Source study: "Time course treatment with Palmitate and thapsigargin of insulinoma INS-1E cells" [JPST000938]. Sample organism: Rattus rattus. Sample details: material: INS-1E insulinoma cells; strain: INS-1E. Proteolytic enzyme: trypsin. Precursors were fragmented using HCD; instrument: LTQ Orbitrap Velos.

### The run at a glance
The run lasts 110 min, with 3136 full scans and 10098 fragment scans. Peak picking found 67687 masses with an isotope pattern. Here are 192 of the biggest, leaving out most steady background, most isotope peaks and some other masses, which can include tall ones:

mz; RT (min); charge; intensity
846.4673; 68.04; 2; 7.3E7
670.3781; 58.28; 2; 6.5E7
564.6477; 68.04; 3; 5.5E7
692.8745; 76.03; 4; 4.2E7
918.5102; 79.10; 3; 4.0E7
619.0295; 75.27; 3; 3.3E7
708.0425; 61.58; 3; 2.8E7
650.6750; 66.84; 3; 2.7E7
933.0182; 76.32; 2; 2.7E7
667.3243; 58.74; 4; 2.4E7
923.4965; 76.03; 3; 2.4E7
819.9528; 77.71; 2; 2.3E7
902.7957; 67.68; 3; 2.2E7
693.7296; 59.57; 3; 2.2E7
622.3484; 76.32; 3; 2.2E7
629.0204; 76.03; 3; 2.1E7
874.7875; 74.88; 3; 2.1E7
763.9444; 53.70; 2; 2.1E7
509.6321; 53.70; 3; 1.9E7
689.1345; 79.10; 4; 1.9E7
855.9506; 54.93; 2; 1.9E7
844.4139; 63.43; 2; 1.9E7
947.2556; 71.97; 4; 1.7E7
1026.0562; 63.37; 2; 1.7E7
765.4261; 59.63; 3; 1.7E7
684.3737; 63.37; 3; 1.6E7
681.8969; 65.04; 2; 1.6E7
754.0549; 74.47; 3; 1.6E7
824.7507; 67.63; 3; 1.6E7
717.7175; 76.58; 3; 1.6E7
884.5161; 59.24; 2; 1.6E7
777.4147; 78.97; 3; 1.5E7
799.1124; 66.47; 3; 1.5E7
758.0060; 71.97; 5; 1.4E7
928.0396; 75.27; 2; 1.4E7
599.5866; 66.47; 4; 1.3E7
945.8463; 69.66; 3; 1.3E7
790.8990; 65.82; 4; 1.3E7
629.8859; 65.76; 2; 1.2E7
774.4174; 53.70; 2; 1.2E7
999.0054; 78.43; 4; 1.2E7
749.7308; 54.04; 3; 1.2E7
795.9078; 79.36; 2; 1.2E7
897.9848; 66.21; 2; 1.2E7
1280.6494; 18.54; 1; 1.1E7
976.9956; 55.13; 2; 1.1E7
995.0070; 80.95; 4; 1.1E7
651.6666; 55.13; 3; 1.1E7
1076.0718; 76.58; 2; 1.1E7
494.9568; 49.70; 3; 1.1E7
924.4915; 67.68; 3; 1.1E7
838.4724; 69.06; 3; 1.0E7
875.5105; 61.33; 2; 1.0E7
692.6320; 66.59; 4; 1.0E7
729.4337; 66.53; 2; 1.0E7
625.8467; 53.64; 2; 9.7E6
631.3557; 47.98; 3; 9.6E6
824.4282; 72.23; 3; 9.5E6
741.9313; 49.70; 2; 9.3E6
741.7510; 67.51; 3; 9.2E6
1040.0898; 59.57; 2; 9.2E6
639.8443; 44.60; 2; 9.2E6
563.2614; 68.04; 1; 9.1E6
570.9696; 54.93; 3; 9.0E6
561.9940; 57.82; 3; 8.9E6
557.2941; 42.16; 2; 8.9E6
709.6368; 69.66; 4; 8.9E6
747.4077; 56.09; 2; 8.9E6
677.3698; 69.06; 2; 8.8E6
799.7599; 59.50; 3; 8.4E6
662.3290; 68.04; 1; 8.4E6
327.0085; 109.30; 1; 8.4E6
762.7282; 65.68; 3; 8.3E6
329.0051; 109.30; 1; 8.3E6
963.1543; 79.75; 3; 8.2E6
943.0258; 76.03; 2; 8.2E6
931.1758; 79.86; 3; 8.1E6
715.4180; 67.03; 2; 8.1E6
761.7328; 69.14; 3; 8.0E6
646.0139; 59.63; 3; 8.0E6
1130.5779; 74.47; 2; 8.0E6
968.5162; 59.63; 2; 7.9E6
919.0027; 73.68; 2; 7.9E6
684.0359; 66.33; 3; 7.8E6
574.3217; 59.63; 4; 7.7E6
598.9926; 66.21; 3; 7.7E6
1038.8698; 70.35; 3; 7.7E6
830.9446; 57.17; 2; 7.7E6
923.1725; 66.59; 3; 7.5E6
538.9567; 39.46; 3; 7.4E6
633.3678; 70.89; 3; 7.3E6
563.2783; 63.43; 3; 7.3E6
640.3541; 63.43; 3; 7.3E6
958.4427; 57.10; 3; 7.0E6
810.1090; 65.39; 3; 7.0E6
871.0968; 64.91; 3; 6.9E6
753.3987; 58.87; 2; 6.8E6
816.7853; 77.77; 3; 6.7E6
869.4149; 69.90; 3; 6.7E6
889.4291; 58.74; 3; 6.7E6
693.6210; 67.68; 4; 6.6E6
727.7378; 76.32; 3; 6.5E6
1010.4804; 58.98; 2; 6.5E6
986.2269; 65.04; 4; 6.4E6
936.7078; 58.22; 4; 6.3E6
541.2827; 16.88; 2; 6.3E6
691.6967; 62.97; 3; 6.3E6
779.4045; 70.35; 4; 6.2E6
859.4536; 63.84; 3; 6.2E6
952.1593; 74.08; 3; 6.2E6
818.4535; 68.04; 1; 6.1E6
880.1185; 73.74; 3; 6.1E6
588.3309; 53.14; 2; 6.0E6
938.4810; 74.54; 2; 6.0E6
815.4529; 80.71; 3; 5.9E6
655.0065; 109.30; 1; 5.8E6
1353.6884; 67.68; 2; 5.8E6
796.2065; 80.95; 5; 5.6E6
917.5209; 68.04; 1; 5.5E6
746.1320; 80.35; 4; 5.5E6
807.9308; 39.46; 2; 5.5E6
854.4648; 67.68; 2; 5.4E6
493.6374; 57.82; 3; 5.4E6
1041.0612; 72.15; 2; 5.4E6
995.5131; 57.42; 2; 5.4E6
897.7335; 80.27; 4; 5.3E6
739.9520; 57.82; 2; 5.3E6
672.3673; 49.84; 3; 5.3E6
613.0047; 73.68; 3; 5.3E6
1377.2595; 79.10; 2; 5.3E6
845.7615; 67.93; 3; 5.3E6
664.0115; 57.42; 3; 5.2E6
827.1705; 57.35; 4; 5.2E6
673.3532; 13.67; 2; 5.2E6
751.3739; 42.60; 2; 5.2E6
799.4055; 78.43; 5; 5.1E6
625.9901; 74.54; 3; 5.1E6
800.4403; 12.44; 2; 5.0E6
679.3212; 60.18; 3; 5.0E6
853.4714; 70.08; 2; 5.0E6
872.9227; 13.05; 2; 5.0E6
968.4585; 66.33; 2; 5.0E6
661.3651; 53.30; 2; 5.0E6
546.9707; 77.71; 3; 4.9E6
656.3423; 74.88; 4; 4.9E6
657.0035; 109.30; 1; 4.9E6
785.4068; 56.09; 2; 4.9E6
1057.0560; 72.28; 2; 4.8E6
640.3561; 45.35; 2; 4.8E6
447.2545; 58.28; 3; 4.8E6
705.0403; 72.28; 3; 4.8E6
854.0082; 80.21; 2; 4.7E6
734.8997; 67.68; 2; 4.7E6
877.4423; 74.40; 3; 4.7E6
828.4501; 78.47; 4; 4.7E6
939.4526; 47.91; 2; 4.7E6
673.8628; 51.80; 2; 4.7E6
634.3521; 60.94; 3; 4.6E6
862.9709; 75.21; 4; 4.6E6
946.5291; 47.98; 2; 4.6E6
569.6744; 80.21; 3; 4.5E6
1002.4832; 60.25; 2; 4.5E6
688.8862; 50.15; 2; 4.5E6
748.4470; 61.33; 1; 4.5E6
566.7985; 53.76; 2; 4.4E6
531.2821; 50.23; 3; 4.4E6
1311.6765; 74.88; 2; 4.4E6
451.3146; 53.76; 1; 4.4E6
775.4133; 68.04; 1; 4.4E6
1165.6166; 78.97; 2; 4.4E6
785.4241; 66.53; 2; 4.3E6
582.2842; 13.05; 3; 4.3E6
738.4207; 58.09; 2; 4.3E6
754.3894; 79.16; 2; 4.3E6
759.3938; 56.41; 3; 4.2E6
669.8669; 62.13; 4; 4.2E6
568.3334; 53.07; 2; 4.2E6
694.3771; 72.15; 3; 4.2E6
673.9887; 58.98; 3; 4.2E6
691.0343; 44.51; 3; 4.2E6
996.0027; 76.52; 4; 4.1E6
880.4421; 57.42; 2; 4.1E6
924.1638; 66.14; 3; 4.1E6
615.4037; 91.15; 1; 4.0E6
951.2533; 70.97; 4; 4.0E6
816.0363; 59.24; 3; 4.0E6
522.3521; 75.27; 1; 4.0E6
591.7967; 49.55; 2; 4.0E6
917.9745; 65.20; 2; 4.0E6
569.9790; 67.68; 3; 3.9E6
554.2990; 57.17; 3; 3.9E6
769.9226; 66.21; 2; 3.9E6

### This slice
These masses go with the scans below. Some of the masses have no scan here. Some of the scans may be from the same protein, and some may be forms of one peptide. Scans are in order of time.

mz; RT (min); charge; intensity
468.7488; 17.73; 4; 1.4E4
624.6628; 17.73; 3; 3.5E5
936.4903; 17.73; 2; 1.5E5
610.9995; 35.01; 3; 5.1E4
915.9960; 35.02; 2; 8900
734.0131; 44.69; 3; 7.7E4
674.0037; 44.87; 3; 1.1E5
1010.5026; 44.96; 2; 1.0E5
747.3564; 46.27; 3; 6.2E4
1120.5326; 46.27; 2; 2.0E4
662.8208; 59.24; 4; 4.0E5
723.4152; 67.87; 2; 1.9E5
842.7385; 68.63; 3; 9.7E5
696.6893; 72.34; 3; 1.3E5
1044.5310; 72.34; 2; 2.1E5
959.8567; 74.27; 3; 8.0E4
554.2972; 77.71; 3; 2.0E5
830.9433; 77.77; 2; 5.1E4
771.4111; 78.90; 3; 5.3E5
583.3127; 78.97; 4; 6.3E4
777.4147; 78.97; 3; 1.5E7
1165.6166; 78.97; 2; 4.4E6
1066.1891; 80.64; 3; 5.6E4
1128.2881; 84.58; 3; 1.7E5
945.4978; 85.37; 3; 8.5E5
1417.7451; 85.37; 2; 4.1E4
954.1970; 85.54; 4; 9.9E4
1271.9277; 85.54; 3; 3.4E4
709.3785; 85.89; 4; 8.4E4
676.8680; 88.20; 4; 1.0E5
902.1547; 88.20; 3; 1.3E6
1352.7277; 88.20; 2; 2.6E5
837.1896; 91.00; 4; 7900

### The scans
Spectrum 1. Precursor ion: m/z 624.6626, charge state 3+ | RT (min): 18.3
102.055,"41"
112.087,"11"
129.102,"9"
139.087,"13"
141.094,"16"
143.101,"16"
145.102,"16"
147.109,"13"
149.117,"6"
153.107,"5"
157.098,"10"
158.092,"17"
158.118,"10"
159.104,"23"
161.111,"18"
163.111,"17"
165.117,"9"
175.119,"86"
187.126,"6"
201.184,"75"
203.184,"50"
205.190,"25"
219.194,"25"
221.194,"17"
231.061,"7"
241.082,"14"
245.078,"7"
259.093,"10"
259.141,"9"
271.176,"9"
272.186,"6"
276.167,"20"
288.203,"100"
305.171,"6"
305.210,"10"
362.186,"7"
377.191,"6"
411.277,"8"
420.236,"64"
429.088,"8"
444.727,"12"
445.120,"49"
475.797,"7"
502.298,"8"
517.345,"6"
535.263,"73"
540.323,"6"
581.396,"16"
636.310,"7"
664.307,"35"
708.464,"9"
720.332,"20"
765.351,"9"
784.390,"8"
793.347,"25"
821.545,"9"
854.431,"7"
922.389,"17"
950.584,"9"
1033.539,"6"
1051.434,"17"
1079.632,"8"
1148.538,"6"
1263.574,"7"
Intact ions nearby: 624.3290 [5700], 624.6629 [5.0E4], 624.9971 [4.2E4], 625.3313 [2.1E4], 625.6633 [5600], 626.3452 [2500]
What each peak is: 175.119: y1 +R | 276.167: y2 +T | 708.464: y3 +K(+304.21) | 821.545: y4 +L | 411.277: y4(2+) | 950.584: y5 +E | 475.797: y5(2+) | 1079.632: y6 +E | 540.323: y6(2+) | 420.236: b1 +(+304.21)-D | 535.263: b2 +D | 664.307: b3 +E | 793.347: b4 +E | 922.389: b5 +E | 1051.434: b6 +E | 158.092: y1-17 | 259.141: y2-17 | 636.310: a3 | 765.351: a4 | 102.055: immonium E | 112.087: immonium R-17 | 305.210: intact tag
Potential peptides:
1. (+304.21)-DDEEEELK(+304.21)TR (confidence 0.99)
Protein: Beta-catenin-like protein 1 (Ctnnbl1, Q4V8K2, Rattus norvegicus)

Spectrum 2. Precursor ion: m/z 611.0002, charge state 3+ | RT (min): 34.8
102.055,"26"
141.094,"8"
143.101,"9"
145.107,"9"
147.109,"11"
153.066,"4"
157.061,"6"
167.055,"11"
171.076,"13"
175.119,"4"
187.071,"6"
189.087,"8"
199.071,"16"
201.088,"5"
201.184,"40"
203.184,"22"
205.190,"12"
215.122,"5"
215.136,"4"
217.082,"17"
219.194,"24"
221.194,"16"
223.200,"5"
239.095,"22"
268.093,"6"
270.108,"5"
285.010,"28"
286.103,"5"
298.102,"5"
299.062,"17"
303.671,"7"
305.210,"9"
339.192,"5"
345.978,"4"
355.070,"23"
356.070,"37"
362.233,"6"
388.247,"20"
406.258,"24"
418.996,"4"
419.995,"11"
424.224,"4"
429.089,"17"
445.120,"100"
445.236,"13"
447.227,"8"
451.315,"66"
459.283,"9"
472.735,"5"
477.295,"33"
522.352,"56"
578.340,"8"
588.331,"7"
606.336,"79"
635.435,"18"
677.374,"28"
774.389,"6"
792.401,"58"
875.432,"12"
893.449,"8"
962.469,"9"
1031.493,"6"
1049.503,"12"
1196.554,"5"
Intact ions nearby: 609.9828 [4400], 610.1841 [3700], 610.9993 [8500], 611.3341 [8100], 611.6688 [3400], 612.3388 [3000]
What each peak is: 451.315: y1 +K(+304.21) | 522.352: y2 +A | 635.435: y3 +L | 406.258: b1 +(+304.21)-T | 477.295: b2 +A | 606.336: b3 +E | 677.374: b4 +A | 792.401: b5 +D | 893.449: b6 +T | 1196.554: b9 +SSE | 459.283: b2-18 | 588.331: b3-18 | 774.389: b5-18 | 875.432: b6-18 | 962.469: b7-18 | 1049.503: b8-18 | 578.340: a3 | 171.076: internal TS-18 | 187.071: internal AD | 189.087: internal TS | 199.071: internal DT-18 | 201.088: internal AE | 217.082: internal DT | 102.055: immonium E | 305.210: intact tag
Potential peptides:
1. (+304.21)-TAEADTSSELAK(+304.21) (confidence 0.99)
Protein: [histone H3]-lysine(36) N-trimethyltransferase (Setd2, A0A8I6AUV5, Rattus norvegicus)

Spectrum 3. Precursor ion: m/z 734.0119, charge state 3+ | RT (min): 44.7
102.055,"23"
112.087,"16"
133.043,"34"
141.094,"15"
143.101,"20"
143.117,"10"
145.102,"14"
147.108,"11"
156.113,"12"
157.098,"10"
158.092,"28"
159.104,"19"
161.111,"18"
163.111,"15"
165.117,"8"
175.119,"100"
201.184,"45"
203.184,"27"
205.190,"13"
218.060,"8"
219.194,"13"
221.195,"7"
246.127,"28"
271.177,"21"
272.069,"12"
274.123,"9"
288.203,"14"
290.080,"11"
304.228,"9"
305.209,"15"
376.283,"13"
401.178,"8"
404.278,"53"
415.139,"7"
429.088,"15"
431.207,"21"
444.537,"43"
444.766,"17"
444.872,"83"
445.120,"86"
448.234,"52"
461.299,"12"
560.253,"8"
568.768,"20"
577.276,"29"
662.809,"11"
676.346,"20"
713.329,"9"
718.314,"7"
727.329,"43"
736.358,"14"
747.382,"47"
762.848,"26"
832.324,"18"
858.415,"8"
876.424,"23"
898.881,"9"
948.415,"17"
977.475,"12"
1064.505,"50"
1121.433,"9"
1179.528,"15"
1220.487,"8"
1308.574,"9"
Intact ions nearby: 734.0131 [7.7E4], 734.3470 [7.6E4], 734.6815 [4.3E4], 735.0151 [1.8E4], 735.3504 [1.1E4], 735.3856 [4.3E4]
What each peak is: 175.119: y1 +R | 288.203: y2 +L | 448.234: y3 +C(+57.02) | 577.276: y4 +E | 676.346: y5 +V | 747.382: y6 +A | 876.424: y7 +E | 977.475: y8 +T | 1064.505: y9 +S | 1179.528: y10 +D | 1308.574: y11 +E | 898.881: y15(2+) | 404.278: b1 +(+304.21)-V | 461.299: b2 +G | 736.358: b4 +C(+57.02)D | 568.768: b7(2+) +RED | 662.809: b9(2+) +ST | 727.329: b10(2+) +E | 762.848: b11(2+) +A | 158.092: y1-17 | 271.177: y2-17 | 431.207: y3-17 | 560.253: y4-17 | 858.415: y7-18 | 948.415: b14-17(2+) | 376.283: a1 | 218.060: internal GC(+57.02) | 246.127: internal C(+57.02)L-28 | 272.069: internal EC(+57.02)-18 | 274.123: internal C(+57.02)L | 290.080: internal EC(+57.02) | 401.178: internal DRE | 102.055: immonium E | 112.087: immonium R-17 | 133.043: immonium C(cam) | 305.209: intact tag
Potential peptides:
1. (+304.21)-VGC(+57.02)DREDSTEAVEC(+57.02)LR (confidence 0.99)
Protein: Neuroligin-2 (Nlgn2, Q62888, Rattus norvegicus)

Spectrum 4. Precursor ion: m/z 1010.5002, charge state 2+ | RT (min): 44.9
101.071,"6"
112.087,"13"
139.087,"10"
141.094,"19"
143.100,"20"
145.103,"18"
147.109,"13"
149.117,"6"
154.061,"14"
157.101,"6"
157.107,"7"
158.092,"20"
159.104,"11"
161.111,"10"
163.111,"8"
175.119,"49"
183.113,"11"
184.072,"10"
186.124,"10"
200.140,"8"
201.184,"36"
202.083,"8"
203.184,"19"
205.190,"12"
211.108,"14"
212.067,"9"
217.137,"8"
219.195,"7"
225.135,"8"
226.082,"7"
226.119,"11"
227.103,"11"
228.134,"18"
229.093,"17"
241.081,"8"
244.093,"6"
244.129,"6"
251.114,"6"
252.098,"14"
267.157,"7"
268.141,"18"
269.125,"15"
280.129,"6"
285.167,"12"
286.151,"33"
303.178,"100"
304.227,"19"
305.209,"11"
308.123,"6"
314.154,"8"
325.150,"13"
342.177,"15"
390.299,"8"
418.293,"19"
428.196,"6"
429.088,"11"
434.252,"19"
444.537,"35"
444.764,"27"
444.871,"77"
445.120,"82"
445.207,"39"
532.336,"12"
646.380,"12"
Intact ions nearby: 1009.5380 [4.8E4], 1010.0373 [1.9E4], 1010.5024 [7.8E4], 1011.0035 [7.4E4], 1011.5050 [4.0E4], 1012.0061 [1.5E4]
What each peak is: 175.119: y1 +R | 303.178: y2 +Q | 418.293: b1 +(+304.21)-I | 532.336: b2 +N | 646.380: b3 +N | 157.107: y1-18 | 158.092: y1-17 | 285.167: y2-18 | 286.151: y2-17 | 390.299: a1 | 342.177: internal NNL | 101.071: immonium Q | 112.087: immonium R-17 | 305.209: intact tag
Potential peptides:
1. (+304.21)-INNLNVEENSNGDQR (confidence 0.90)
Protein: Melanoma-associated antigen D1 (Maged1, Q9ES73, Rattus norvegicus)

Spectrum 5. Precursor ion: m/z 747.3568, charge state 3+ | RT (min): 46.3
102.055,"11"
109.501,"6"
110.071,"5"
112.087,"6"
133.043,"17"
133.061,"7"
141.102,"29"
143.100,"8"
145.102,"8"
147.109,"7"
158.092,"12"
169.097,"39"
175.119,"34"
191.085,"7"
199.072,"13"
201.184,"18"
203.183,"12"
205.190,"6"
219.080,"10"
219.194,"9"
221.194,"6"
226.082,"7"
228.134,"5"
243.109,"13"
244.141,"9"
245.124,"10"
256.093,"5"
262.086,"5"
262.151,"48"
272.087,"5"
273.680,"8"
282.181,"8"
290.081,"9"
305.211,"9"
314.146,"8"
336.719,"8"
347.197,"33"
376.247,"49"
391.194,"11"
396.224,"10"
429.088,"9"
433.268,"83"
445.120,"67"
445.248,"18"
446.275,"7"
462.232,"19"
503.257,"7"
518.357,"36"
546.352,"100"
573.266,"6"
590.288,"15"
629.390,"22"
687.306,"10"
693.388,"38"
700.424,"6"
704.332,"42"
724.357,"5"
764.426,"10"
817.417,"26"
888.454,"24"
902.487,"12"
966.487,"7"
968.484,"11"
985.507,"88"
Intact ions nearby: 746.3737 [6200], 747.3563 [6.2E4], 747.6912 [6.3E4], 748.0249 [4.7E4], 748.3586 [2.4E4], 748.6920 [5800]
What each peak is: 175.119: y1 +R | 262.151: y2 +S | 391.194: y3 +E | 462.232: y4 +A | 590.288: y5 +Q | 704.332: y6 +N | 817.417: y7 +L | 888.454: y8 +A | 985.507: y9 +P | 376.247: b1 +(+304.21)-A | 433.268: b2 +G | 546.352: b3 +I | 693.388: b4 +M(+15.99) | 764.426: b5 +A | 966.487: b7 +SD | 158.092: y1-17 | 244.141: y2-18 | 245.124: y2-17 | 573.266: y5-17 | 687.306: y6-17 | 968.484: y9-17 | 629.390: b4-64 | 700.424: b5-64 | 902.487: b7-64 | 518.357: a3 | 141.102: internal PA-28 | 169.097: internal PA | 191.085: internal M(+15.99)A-28 | 219.080: internal M(+15.99)A | 228.134: internal LN | 243.109: internal NQ | 262.086: internal C(+57.02)E-28 | 282.181: internal PAL | 290.081: internal C(+57.02)E | 314.146: internal NQA | 396.224: internal PALN | 102.055: immonium E | 112.087: immonium R-17 | 133.043: immonium C(cam) | 305.211: intact tag
Potential peptides:
1. (+304.21)-AGIM(+15.99)ASDC(+57.02)EPALNQAESR (confidence 0.99)
Protein: Neurochondrin (Ncdn, O35095, Rattus norvegicus)

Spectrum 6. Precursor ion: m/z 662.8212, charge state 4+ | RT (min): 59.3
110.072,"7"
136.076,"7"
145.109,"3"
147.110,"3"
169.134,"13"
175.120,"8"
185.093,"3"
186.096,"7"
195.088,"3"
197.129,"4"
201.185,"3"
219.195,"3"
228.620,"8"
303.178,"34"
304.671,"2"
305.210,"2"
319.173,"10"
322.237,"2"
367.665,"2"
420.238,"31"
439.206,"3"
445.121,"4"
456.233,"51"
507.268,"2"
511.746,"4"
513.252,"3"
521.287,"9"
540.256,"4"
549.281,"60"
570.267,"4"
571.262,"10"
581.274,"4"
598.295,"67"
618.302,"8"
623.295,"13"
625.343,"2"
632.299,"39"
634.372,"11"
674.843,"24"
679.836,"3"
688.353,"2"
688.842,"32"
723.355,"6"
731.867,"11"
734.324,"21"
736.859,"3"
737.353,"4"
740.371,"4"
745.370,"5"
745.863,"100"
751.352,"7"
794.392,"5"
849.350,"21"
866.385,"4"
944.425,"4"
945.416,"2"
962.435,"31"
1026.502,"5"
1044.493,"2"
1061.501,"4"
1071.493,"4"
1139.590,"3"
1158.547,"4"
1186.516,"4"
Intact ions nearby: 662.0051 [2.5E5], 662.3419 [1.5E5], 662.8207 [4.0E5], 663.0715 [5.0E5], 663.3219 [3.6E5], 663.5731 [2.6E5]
What each peak is: 175.120: y1 +R | 319.173: y3 +GS | 456.233: y4 +H | 228.620: y4(2+) | 571.262: y5 +D | 734.324: y6 +Y | 367.665: y6(2+) | 849.350: y7 +D | 962.435: y8 +L | 1061.501: y9 +V | 1158.547: y10 +P | 736.859: y13(2+) +SLN | 1071.493: y19(2+) | 420.238: b1 +(+304.21)-D | 507.268: b2 +S | 751.352: b4 +FD(-18.01) | 866.385: b5 +D | 511.746: b6(2+) +R | 540.256: b7(2+) +G | 632.299: b9(2+) +PS | 688.842: b10(2+) +L | 745.863: b11(2+) +N | 794.392: b12(2+) +P | 439.206: y4-17 | 944.425: y8-18 | 945.416: y8-17 | 623.295: b9-18(2+) | 679.836: b10-18(2+) | 737.353: b11-17(2+) | 723.355: a4 | 169.134: internal PV-28 | 185.093: internal PS | 195.088: internal HG | 197.129: internal PV | 110.072: immonium H | 136.076: immonium Y | 305.210: intact tag
Potential peptides:
1. (+304.21)-DSFD(-18.01)DRGPSLNPVLDYDHGSR (confidence 0.65)
2. (+304.21)-DS(-18.01)FDDRGPSLNPVLDYDHGSR (confidence 0.10)
3. (+304.21)-DSFDD(-18.01)RGPSLNPVLDYDHGSR (confidence 0.05)
4. none of these (confidence 0.20)
Too few site-determining ions to place the modification firmly.
Protein: Matrin-3 (Matr3, P43244, Rattus norvegicus)

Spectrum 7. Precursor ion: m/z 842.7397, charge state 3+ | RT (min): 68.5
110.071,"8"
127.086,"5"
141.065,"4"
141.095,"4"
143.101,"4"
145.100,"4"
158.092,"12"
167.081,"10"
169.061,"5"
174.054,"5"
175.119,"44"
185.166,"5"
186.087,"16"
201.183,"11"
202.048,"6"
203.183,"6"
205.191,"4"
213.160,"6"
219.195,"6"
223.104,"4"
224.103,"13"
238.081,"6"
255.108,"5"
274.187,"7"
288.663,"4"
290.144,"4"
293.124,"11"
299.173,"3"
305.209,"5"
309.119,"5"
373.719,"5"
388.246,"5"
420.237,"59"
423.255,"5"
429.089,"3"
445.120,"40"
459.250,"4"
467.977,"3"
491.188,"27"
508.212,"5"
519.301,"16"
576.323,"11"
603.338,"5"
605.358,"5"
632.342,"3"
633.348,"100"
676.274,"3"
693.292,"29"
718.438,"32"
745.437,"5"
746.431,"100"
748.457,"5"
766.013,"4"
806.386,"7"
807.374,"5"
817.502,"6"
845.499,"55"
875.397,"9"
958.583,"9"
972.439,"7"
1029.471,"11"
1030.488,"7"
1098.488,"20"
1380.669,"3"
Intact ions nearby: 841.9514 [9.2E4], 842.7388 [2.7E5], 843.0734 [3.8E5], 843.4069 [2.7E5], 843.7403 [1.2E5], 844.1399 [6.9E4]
What each peak is: -
Potential peptides: unidentified

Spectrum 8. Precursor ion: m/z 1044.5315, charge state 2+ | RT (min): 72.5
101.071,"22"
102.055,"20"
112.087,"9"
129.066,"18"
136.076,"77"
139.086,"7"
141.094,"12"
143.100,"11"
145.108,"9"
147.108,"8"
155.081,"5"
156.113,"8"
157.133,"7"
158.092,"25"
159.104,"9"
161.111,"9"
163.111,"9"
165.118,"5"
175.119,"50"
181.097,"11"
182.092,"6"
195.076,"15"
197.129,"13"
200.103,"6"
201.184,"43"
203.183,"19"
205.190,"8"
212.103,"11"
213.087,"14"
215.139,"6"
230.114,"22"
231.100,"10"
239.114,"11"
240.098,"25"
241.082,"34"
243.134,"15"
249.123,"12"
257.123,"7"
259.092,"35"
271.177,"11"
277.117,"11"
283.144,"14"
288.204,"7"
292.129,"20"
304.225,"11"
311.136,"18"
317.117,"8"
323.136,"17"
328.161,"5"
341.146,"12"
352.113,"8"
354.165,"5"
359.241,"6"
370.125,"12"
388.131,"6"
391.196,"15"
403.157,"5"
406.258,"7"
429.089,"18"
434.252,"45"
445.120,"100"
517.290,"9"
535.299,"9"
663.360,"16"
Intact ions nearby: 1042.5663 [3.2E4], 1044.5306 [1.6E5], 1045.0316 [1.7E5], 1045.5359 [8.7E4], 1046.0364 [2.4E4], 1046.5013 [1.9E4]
What each peak is: 175.119: y1 +R | 288.204: y2 +L | 359.241: y3 +A | 434.252: b1 +(+304.21)-E | 535.299: b2 +T | 663.360: b3 +Q | 158.092: y1-17 | 271.177: y2-17 | 517.290: b2-18 | 406.258: a1 | 328.161: internal QQA | 370.125: internal EEE-18 | 388.131: internal EEE | 101.071: immonium Q | 102.055: immonium E | 112.087: immonium R-17 | 136.076: immonium Y
Potential peptides:
1. (+304.21)-ETQLEEEFYQQALR (confidence 0.90)
Protein: Serine--tRNA ligase, mitochondrial (Sars2, D3ZM09, Rattus norvegicus)

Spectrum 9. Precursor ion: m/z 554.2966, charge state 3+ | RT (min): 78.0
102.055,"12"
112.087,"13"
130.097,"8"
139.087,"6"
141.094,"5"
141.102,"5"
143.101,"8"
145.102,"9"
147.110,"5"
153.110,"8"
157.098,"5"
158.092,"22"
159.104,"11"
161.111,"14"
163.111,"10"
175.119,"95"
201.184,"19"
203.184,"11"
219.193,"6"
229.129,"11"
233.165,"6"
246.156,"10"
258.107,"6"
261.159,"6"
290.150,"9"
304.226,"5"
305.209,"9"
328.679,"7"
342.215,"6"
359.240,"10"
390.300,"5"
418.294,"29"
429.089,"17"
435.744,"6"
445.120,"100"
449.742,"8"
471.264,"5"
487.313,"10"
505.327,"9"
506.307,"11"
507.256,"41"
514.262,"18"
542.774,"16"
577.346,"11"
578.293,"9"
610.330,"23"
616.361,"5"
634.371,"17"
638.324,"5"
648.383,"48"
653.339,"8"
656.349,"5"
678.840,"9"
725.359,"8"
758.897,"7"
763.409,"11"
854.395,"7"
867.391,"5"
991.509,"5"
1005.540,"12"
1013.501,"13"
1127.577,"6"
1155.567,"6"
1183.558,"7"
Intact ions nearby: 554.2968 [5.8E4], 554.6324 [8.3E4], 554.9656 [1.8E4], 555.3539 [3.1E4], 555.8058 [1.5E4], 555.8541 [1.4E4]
What each peak is: 175.119: y1 +R | 246.156: y2 +A | 359.240: y3 +L | 506.307: y4 +F | 577.346: y5 +A | 648.383: y6 +A | 763.409: y7 +D | 1005.540: y9 +IE | 418.294: b1 +(+304.21)-I | 505.327: b2 +S | 656.349: b3 +E(+21.98) | 1013.501: b6 +IED | 1155.567: b8 +AA | 158.092: y1-17 | 229.129: y2-17 | 342.215: y3-17 | 487.313: b2-18 | 390.300: a1 | 1127.577: a8 | 258.107: internal DAA | 290.150: internal AAF | 102.055: immonium E | 112.087: immonium R-17 | 305.209: intact tag
Potential peptides:
1. (+304.21)-ISEIEDAAFLAR + a sodium ion in place of a proton (+21.982 Da) (site open) (confidence 0.90)
Protein: Erlin-2 (Erlin2, B5DEH2, Rattus norvegicus)

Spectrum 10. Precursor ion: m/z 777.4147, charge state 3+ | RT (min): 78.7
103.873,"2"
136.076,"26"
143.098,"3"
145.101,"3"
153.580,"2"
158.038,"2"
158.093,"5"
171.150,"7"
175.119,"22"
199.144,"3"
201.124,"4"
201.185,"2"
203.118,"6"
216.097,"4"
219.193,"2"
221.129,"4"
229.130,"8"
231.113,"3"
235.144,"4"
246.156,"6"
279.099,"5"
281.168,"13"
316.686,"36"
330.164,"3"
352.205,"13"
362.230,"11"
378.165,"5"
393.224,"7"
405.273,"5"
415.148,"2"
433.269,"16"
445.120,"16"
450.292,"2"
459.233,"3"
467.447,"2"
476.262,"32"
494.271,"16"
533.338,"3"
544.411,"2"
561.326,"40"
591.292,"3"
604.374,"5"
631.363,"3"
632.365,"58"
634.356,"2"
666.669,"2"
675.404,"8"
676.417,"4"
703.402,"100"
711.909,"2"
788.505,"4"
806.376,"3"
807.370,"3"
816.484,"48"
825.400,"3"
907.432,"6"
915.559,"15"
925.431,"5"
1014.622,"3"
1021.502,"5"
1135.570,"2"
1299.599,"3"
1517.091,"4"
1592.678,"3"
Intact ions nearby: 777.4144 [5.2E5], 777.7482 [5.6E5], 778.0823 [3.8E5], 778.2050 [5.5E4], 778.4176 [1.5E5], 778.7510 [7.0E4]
What each peak is: 175.119: y1 +R | 246.156: y2 +A | 393.224: y3 +F | 494.271: y4 +T | 925.431: y8 | 362.230: b1 +(+304.21)-G | 433.269: b2 +A | 561.326: b3 +Q | 632.365: b4 +A | 703.402: b5 +A | 816.484: b6 +I | 915.559: b7 +V | 1014.622: b8 +V | 158.093: y1-17 | 229.130: y2-17 | 476.262: y4-18 | 591.292: y5-18 | 806.376: y7-18 | 907.432: y8-18 | 405.273: a2 | 533.338: a3 | 604.374: a4 | 675.404: a5 | 171.150: internal VV-28 | 199.144: internal VV | 216.097: internal TN | 279.099: internal YD | 330.164: internal DIT | 378.165: internal VYD | 136.076: immonium Y | 676.417: a5 iso1 | 807.370: y7-18 iso1
Potential peptides:
1. (+304.21)-GAQAAIVVYDITNTDTFAR (confidence 0.99)
Protein: small monomeric GTPase (Rab5c, F7ERX6, Rattus norvegicus)

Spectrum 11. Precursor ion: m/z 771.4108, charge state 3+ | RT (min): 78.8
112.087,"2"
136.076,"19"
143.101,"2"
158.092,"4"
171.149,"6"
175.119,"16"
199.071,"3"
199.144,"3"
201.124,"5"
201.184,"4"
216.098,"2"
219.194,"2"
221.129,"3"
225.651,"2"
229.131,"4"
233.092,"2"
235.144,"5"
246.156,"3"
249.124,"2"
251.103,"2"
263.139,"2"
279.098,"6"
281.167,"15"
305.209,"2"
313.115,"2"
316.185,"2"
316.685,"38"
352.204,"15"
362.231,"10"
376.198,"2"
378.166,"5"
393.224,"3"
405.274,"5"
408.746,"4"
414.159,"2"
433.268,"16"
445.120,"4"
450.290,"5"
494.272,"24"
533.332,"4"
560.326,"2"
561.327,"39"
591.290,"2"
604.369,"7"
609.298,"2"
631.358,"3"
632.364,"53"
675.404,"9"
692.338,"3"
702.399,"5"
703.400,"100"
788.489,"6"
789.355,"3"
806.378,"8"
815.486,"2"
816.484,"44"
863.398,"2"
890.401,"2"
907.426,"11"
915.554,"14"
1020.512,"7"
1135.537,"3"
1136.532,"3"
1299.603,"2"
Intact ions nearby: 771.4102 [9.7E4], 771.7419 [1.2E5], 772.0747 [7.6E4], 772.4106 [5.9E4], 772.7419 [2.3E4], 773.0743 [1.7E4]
Against scan 10, the neutral mass is about 18.01 Da lighter. Recurring here: that scan's b4, b5, b6, b7, y1, y2, y3 and y4. Shifted by that mass: scan 10's y8 to 907.426.
What each peak is: 175.119: y1 +R | 246.156: y2 +A | 393.224: y3 +F | 494.272: y4 +T | 609.298: y5 +D | 692.338: y6 +T(-18.01) | 806.378: y7 +N | 907.426: y8 +T | 1020.512: y9 +I | 1135.537: y10 +D | 362.231: b1 +(+304.21)-G | 433.268: b2 +A | 561.327: b3 +Q | 632.364: b4 +A | 703.400: b5 +A | 816.484: b6 +I | 915.554: b7 +V | 158.092: y1-17 | 229.131: y2-17 | 376.198: y3-17 | 591.290: y5-18 | 789.355: y7-17 | 890.401: y8-17 | 405.274: a2 | 533.332: a3 | 604.369: a4 | 675.404: a5 | 788.489: a6 | 171.149: internal VV-28 | 199.071: internal T(-18.01)D | 199.144: internal VV | 216.098: internal TN | 221.129: internal TF-28 | 235.144: internal VY-28 | 249.124: internal TF | 251.103: internal YD-28 | 263.139: internal VY | 279.098: internal YD | 313.115: internal NT(-18.01)D | 378.166: internal VYD | 414.159: internal TNT(-18.01)D | 112.087: immonium R-17 | 136.076: immonium Y | 305.209: intact tag | 1136.532: y10 iso1
Potential peptides:
1. (+304.21)-GAQAAIVVYDITNT(-18.01)DTFAR (confidence 0.70)
2. (+304.21)-GAQAAIVVYDITNTD(-18.01)TFAR (confidence 0.20)
Too few site-determining ions to place the modification firmly.
Protein: small monomeric GTPase (Rab5c, F7ERX6, Rattus norvegicus)

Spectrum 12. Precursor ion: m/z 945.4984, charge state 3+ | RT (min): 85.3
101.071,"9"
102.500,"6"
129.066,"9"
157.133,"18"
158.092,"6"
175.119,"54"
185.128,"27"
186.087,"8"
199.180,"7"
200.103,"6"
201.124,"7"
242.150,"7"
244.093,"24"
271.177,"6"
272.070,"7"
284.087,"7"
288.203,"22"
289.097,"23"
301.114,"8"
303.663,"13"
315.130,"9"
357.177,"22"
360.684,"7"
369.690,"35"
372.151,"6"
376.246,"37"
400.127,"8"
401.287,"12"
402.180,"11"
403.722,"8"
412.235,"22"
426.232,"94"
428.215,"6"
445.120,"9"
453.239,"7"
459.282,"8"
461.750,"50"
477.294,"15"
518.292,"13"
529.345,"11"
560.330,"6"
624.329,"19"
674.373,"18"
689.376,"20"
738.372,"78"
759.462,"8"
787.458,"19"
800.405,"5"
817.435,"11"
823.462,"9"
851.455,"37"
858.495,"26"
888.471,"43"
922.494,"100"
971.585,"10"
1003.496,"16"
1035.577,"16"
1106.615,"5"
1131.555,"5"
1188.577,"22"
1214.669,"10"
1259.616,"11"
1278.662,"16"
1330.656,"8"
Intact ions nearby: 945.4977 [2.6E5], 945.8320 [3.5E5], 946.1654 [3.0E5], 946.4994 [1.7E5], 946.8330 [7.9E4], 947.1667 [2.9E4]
What each peak is: 175.119: y1 +R | 288.203: y2 +L | 401.287: y3 +L | 529.345: y4 +Q | 689.376: y5 +C(+57.02) | 817.435: y6 +Q | 888.471: y7 +A | 1003.496: y8 +D | 1131.555: y9 +Q | 1188.577: y10 +G | 1259.616: y11 +A | 1330.656: y12 +A | 376.246: b1 +(+304.21)-A | 477.294: b2 +T | 624.329: b3 +M(+15.99) | 738.372: b4 +N | 851.455: b5 +L | 922.494: b6 +A | 1035.577: b7 +L | 1106.615: b8 +A | 1278.662: b10 +GD | 158.092: y1-17 | 271.177: y2-17 | 800.405: y6-17 | 459.282: b2-18 | 560.330: b3-64 | 674.373: b4-64 | 787.458: b5-64 | 858.495: b6-64 | 971.585: b7-64 | 1214.669: b10-64 | 823.462: a5 | 129.066: internal AG | 157.133: internal LA-28 | 185.128: internal LA | 186.087: internal GQ | 200.103: internal AQ | 242.150: internal QL | 244.093: internal QD | 289.097: internal QC(+57.02) | 301.114: internal GQD | 315.130: internal QDA | 357.177: internal LAGD | 372.151: internal AGQD | 402.180: internal C(+57.02)QL | 101.071: immonium Q
Potential peptides:
1. (+304.21)-ATM(+15.99)NLALAGDILAAGQDAQC(+57.02)QLLR (confidence 0.99)
Protein: Guanine nucleotide-exchange factor SEC12 (Preb, Q9WTV0, Rattus norvegicus)

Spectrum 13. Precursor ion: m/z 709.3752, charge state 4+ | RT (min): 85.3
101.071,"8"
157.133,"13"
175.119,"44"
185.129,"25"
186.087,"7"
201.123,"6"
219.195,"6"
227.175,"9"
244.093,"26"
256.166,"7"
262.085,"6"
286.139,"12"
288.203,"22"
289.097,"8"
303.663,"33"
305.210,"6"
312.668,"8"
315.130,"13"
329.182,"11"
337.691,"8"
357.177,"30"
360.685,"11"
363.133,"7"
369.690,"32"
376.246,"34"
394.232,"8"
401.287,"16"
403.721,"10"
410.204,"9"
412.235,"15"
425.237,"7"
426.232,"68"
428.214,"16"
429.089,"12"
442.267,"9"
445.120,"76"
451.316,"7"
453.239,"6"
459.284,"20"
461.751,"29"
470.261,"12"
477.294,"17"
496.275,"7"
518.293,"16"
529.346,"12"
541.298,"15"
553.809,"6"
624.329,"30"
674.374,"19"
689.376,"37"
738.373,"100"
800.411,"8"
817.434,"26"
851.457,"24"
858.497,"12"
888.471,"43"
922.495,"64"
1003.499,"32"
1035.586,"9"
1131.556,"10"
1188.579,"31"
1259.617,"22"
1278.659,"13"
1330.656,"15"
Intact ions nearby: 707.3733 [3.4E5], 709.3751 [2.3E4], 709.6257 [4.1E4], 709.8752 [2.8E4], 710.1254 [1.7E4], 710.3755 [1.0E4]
The same neutral mass as scan 12, at another charge and at about the same time. Recurring here: scan 12's y5, y6, y7, y8, y9, y10, y11 and y12.
What each peak is: 175.119: y1 +R | 288.203: y2 +L | 401.287: y3 +L | 529.346: y4 +Q | 689.376: y5 +C(+57.02) | 817.434: y6 +Q | 888.471: y7 +A | 1003.499: y8 +D | 1131.556: y9 +Q | 1188.579: y10 +G | 1259.617: y11 +A | 1330.656: y12 +A | 376.246: b1 +(+304.21)-A | 477.294: b2 +T | 624.329: b3 +M(+15.99) | 738.373: b4 +N | 851.457: b5 +L | 922.495: b6 +A | 1035.586: b7 +L | 1278.659: b10 +AGD | 800.411: y6-17 | 459.284: b2-18 | 674.374: b4-64 | 858.497: b6-64 | 157.133: internal LA-28 | 185.129: internal LA | 186.087: internal GQ | 227.175: internal IL | 244.093: internal QD | 256.166: internal ALA | 262.085: internal M(+15.99)N | 286.139: internal GDI | 289.097: internal QC(+57.02) | 315.130: internal QDA | 357.177: internal LAGD | 363.133: internal TM(+15.99)N | 101.071: immonium Q | 305.210: intact tag
Potential peptides:
1. (+304.21)-ATM(+15.99)NLALAGDILAAGQDAQC(+57.02)QLLR (confidence 0.99)
Protein: Guanine nucleotide-exchange factor SEC12 (Preb, Q9WTV0, Rattus norvegicus)

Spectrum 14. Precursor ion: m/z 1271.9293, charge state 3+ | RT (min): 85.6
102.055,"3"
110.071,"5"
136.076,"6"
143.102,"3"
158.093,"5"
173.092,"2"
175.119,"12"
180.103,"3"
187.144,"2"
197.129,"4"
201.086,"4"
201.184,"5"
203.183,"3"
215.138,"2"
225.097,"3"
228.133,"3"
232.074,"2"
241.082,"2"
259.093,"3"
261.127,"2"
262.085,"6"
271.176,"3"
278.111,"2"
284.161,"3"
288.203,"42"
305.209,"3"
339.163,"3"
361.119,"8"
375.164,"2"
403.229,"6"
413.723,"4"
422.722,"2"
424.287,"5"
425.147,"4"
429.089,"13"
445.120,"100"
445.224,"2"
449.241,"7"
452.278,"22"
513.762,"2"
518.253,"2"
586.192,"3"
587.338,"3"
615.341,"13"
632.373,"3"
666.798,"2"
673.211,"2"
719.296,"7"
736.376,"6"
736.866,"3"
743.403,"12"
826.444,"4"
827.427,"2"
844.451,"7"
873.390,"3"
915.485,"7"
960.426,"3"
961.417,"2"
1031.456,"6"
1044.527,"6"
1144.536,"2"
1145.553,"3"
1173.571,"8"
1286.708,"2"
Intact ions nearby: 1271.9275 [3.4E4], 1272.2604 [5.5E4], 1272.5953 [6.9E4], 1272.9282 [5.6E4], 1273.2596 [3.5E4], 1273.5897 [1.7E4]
What each peak is: 175.119: y1 +R | 288.203: y2 +L | 403.229: y3 +D | 518.253: y4 +D | 873.390: y6 +HW(+31.99) | 960.426: y7 +S | 1031.456: y8 +A | 1144.536: y9 +I | 452.278: b1 +(+304.21)-F | 615.341: b2 +Y | 743.403: b3 +Q | 844.451: b4 +T | 915.485: b5 +A | 1044.527: b6 +E | 1173.571: b7 +E | 158.093: y1-17 | 271.176: y2-17 | 719.296: y5-17 | 826.444: b4-18 | 827.427: b4-17 | 424.287: a1 | 173.092: internal TA | 187.144: internal TL-28 | 197.129: internal TL-18 | 201.086: internal AE | 215.138: internal TL | 225.097: internal SH | 228.133: internal LN | 232.074: internal C(+57.02)A | 241.082: internal EE-18 | 259.093: internal EE | 261.127: internal LM(+15.99) | 262.085: internal M(+15.99)N | 278.111: internal NY | 361.119: internal C(+57.02)AE | 375.164: internal LM(+15.99)N | 425.147: internal M(+15.99)NY | 586.192: internal HW(+31.99)DD | 102.055: immonium E | 110.071: immonium H | 136.076: immonium Y | 305.209: intact tag | 961.417: y7 iso1 | 1145.553: y9 iso1
Potential peptides:
1. (+304.21)-FYQTAEELNASTLM(+15.99)NYC(+57.02)AEIIASHW(+31.99)DDLR (confidence 0.90)
Protein: Ankyrin repeat and FYVE domain containing 1 (Ankfy1, A0A8I5Y6Q8, Rattus norvegicus)

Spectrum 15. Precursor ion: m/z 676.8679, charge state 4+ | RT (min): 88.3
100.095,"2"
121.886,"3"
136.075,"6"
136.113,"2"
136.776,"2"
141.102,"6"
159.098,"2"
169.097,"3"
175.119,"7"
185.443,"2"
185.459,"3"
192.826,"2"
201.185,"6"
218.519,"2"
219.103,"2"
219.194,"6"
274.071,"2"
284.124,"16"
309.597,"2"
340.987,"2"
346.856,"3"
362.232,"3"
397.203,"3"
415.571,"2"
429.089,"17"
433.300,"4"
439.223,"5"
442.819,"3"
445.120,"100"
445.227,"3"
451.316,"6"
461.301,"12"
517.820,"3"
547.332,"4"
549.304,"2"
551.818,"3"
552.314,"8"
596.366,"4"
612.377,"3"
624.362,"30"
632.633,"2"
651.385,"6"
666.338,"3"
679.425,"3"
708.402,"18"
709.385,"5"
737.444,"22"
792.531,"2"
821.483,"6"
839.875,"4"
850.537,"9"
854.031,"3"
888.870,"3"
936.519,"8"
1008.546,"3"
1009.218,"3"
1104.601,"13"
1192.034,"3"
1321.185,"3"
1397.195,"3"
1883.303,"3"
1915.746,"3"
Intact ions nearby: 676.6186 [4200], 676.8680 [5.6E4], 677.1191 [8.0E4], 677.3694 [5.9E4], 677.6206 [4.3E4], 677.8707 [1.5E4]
What each peak is: 175.119: y1 +R | 439.223: y3 +YT | 552.314: y4 +L | 651.385: y5 +V | 708.402: y6 +G | 821.483: y7 +L | 936.519: y8 +D | 1104.601: y10 +PA | 362.232: b1 +(+304.21)-G | 461.301: b2 +V | 624.362: b3 +Y | 737.444: b4 +I | 850.537: b5 +I | 433.300: a2 | 596.366: a3 | 284.124: internal PAD | 397.203: internal IPAD | 136.075: immonium Y
Potential peptides:
1. (+304.21)-GVYIIGSSGFDSIPADLGVLYTR (confidence 0.99)
Protein: Saccharopine dehydrogenase-like oxidoreductase (Sccpdh, Q6AY30, Rattus norvegicus)

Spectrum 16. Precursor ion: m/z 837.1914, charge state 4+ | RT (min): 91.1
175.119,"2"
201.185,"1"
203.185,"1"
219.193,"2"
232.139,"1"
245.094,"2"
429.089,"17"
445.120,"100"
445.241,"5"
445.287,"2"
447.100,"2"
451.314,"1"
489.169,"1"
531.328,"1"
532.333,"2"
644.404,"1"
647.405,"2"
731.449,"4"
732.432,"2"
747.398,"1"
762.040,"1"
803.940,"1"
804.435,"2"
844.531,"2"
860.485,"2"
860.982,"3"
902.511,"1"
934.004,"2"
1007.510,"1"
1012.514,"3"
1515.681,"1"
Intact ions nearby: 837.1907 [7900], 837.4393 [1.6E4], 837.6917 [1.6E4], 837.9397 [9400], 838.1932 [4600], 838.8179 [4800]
What each peak is: 175.119: y1 +R | 232.139: y2 +G | 531.328: y5 +SVI | 644.404: y6 +L | 731.449: y7 +S | 844.531: y8 +I | 647.405: b3 +(+304.21)-TQI | 1012.514: b6 +YSD | 747.398: b10(2+) | 803.940: b11(2+) +L | 860.485: b12(2+) +L | 934.004: b13(2+) +M(+15.99) | 1007.510: b14(2+) +F | 804.435: b11(2+) iso1 | 860.982: b12(2+) iso1
Potential peptides:
1. (+304.21)-TQIYSDPLRDLLM(+15.99)FPM(+15.99)EDISLSVIGR (confidence 0.90)
Protein: Dedicator of cytokinesis 11 (Dock11, A0A0G2JV16, Rattus norvegicus)

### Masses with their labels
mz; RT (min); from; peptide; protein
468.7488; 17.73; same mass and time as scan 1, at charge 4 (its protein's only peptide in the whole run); (+304.21)-DDEEEELK(+304.21)TR; Ctnnbl1 (rests on one peptide)
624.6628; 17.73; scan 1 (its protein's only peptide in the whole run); (+304.21)-DDEEEELK(+304.21)TR; Ctnnbl1 (rests on one peptide)
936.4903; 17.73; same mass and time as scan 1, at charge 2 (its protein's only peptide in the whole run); (+304.21)-DDEEEELK(+304.21)TR; Ctnnbl1 (rests on one peptide)
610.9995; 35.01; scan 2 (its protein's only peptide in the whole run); (+304.21)-TAEADTSSELAK(+304.21); Setd2 (rests on one peptide)
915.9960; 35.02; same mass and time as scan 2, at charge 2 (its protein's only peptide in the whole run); (+304.21)-TAEADTSSELAK(+304.21); Setd2 (rests on one peptide)
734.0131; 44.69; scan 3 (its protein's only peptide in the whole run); (+304.21)-VGC(+57.02)DREDSTEAVEC(+57.02)LR; Nlgn2 (rests on one peptide)
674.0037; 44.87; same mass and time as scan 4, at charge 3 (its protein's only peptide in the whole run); (+304.21)-INNLNVEENSNGDQR; Maged1 (rests on one peptide)
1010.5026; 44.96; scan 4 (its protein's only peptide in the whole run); (+304.21)-INNLNVEENSNGDQR; Maged1 (rests on one peptide)
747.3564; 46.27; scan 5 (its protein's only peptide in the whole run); (+304.21)-AGIM(+15.99)ASDC(+57.02)EPALNQAESR; Ncdn (rests on one peptide)
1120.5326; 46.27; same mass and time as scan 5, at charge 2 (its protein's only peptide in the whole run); (+304.21)-AGIM(+15.99)ASDC(+57.02)EPALNQAESR; Ncdn (rests on one peptide)
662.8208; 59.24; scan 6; (+304.21)-DSFD(-18.01)DRGPSLNPVLDYDHGSR (site uncertain); Matr3
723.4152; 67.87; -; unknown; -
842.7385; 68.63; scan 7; unknown; -
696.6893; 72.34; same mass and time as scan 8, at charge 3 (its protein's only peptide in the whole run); (+304.21)-ETQLEEEFYQQALR; Sars2 (rests on one peptide)
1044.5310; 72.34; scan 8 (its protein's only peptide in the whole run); (+304.21)-ETQLEEEFYQQALR; Sars2 (rests on one peptide)
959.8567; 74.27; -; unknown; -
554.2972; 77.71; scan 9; (+304.21)-ISEIEDAAFLAR with a sodium ion in place of a proton (+21.982 Da); the site is not settled; Erlin2
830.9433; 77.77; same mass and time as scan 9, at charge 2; (+304.21)-ISEIEDAAFLAR, carrying a sodium ion in place of a proton (+21.982 Da) at an undetermined site; Erlin2
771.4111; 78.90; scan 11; (+304.21)-GAQAAIVVYDITNT(-18.01)DTFAR (site uncertain); Rab5c
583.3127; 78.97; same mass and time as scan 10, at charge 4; (+304.21)-GAQAAIVVYDITNTDTFAR; Rab5c
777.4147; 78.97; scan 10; (+304.21)-GAQAAIVVYDITNTDTFAR; Rab5c
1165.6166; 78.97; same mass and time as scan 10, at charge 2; (+304.21)-GAQAAIVVYDITNTDTFAR; Rab5c
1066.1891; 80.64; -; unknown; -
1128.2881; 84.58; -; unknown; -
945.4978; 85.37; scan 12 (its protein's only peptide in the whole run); (+304.21)-ATM(+15.99)NLALAGDILAAGQDAQC(+57.02)QLLR; Preb (rests on one peptide)
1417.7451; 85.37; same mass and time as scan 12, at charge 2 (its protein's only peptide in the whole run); (+304.21)-ATM(+15.99)NLALAGDILAAGQDAQC(+57.02)QLLR; Preb (rests on one peptide)
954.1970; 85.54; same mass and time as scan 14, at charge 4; (+304.21)-FYQTAEELNASTLM(+15.99)NYC(+57.02)AEIIASHW(+31.99)DDLR; Ankfy1
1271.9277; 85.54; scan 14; (+304.21)-FYQTAEELNASTLM(+15.99)NYC(+57.02)AEIIASHW(+31.99)DDLR; Ankfy1
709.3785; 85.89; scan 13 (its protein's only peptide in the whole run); (+304.21)-ATM(+15.99)NLALAGDILAAGQDAQC(+57.02)QLLR; Preb (rests on one peptide)
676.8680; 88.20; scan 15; (+304.21)-GVYIIGSSGFDSIPADLGVLYTR; Sccpdh
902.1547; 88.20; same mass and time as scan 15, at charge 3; (+304.21)-GVYIIGSSGFDSIPADLGVLYTR; Sccpdh
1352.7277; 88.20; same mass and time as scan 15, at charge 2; (+304.21)-GVYIIGSSGFDSIPADLGVLYTR; Sccpdh
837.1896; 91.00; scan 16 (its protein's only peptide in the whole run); (+304.21)-TQIYSDPLRDLLM(+15.99)FPM(+15.99)EDISLSVIGR; Dock11 (rests on one peptide)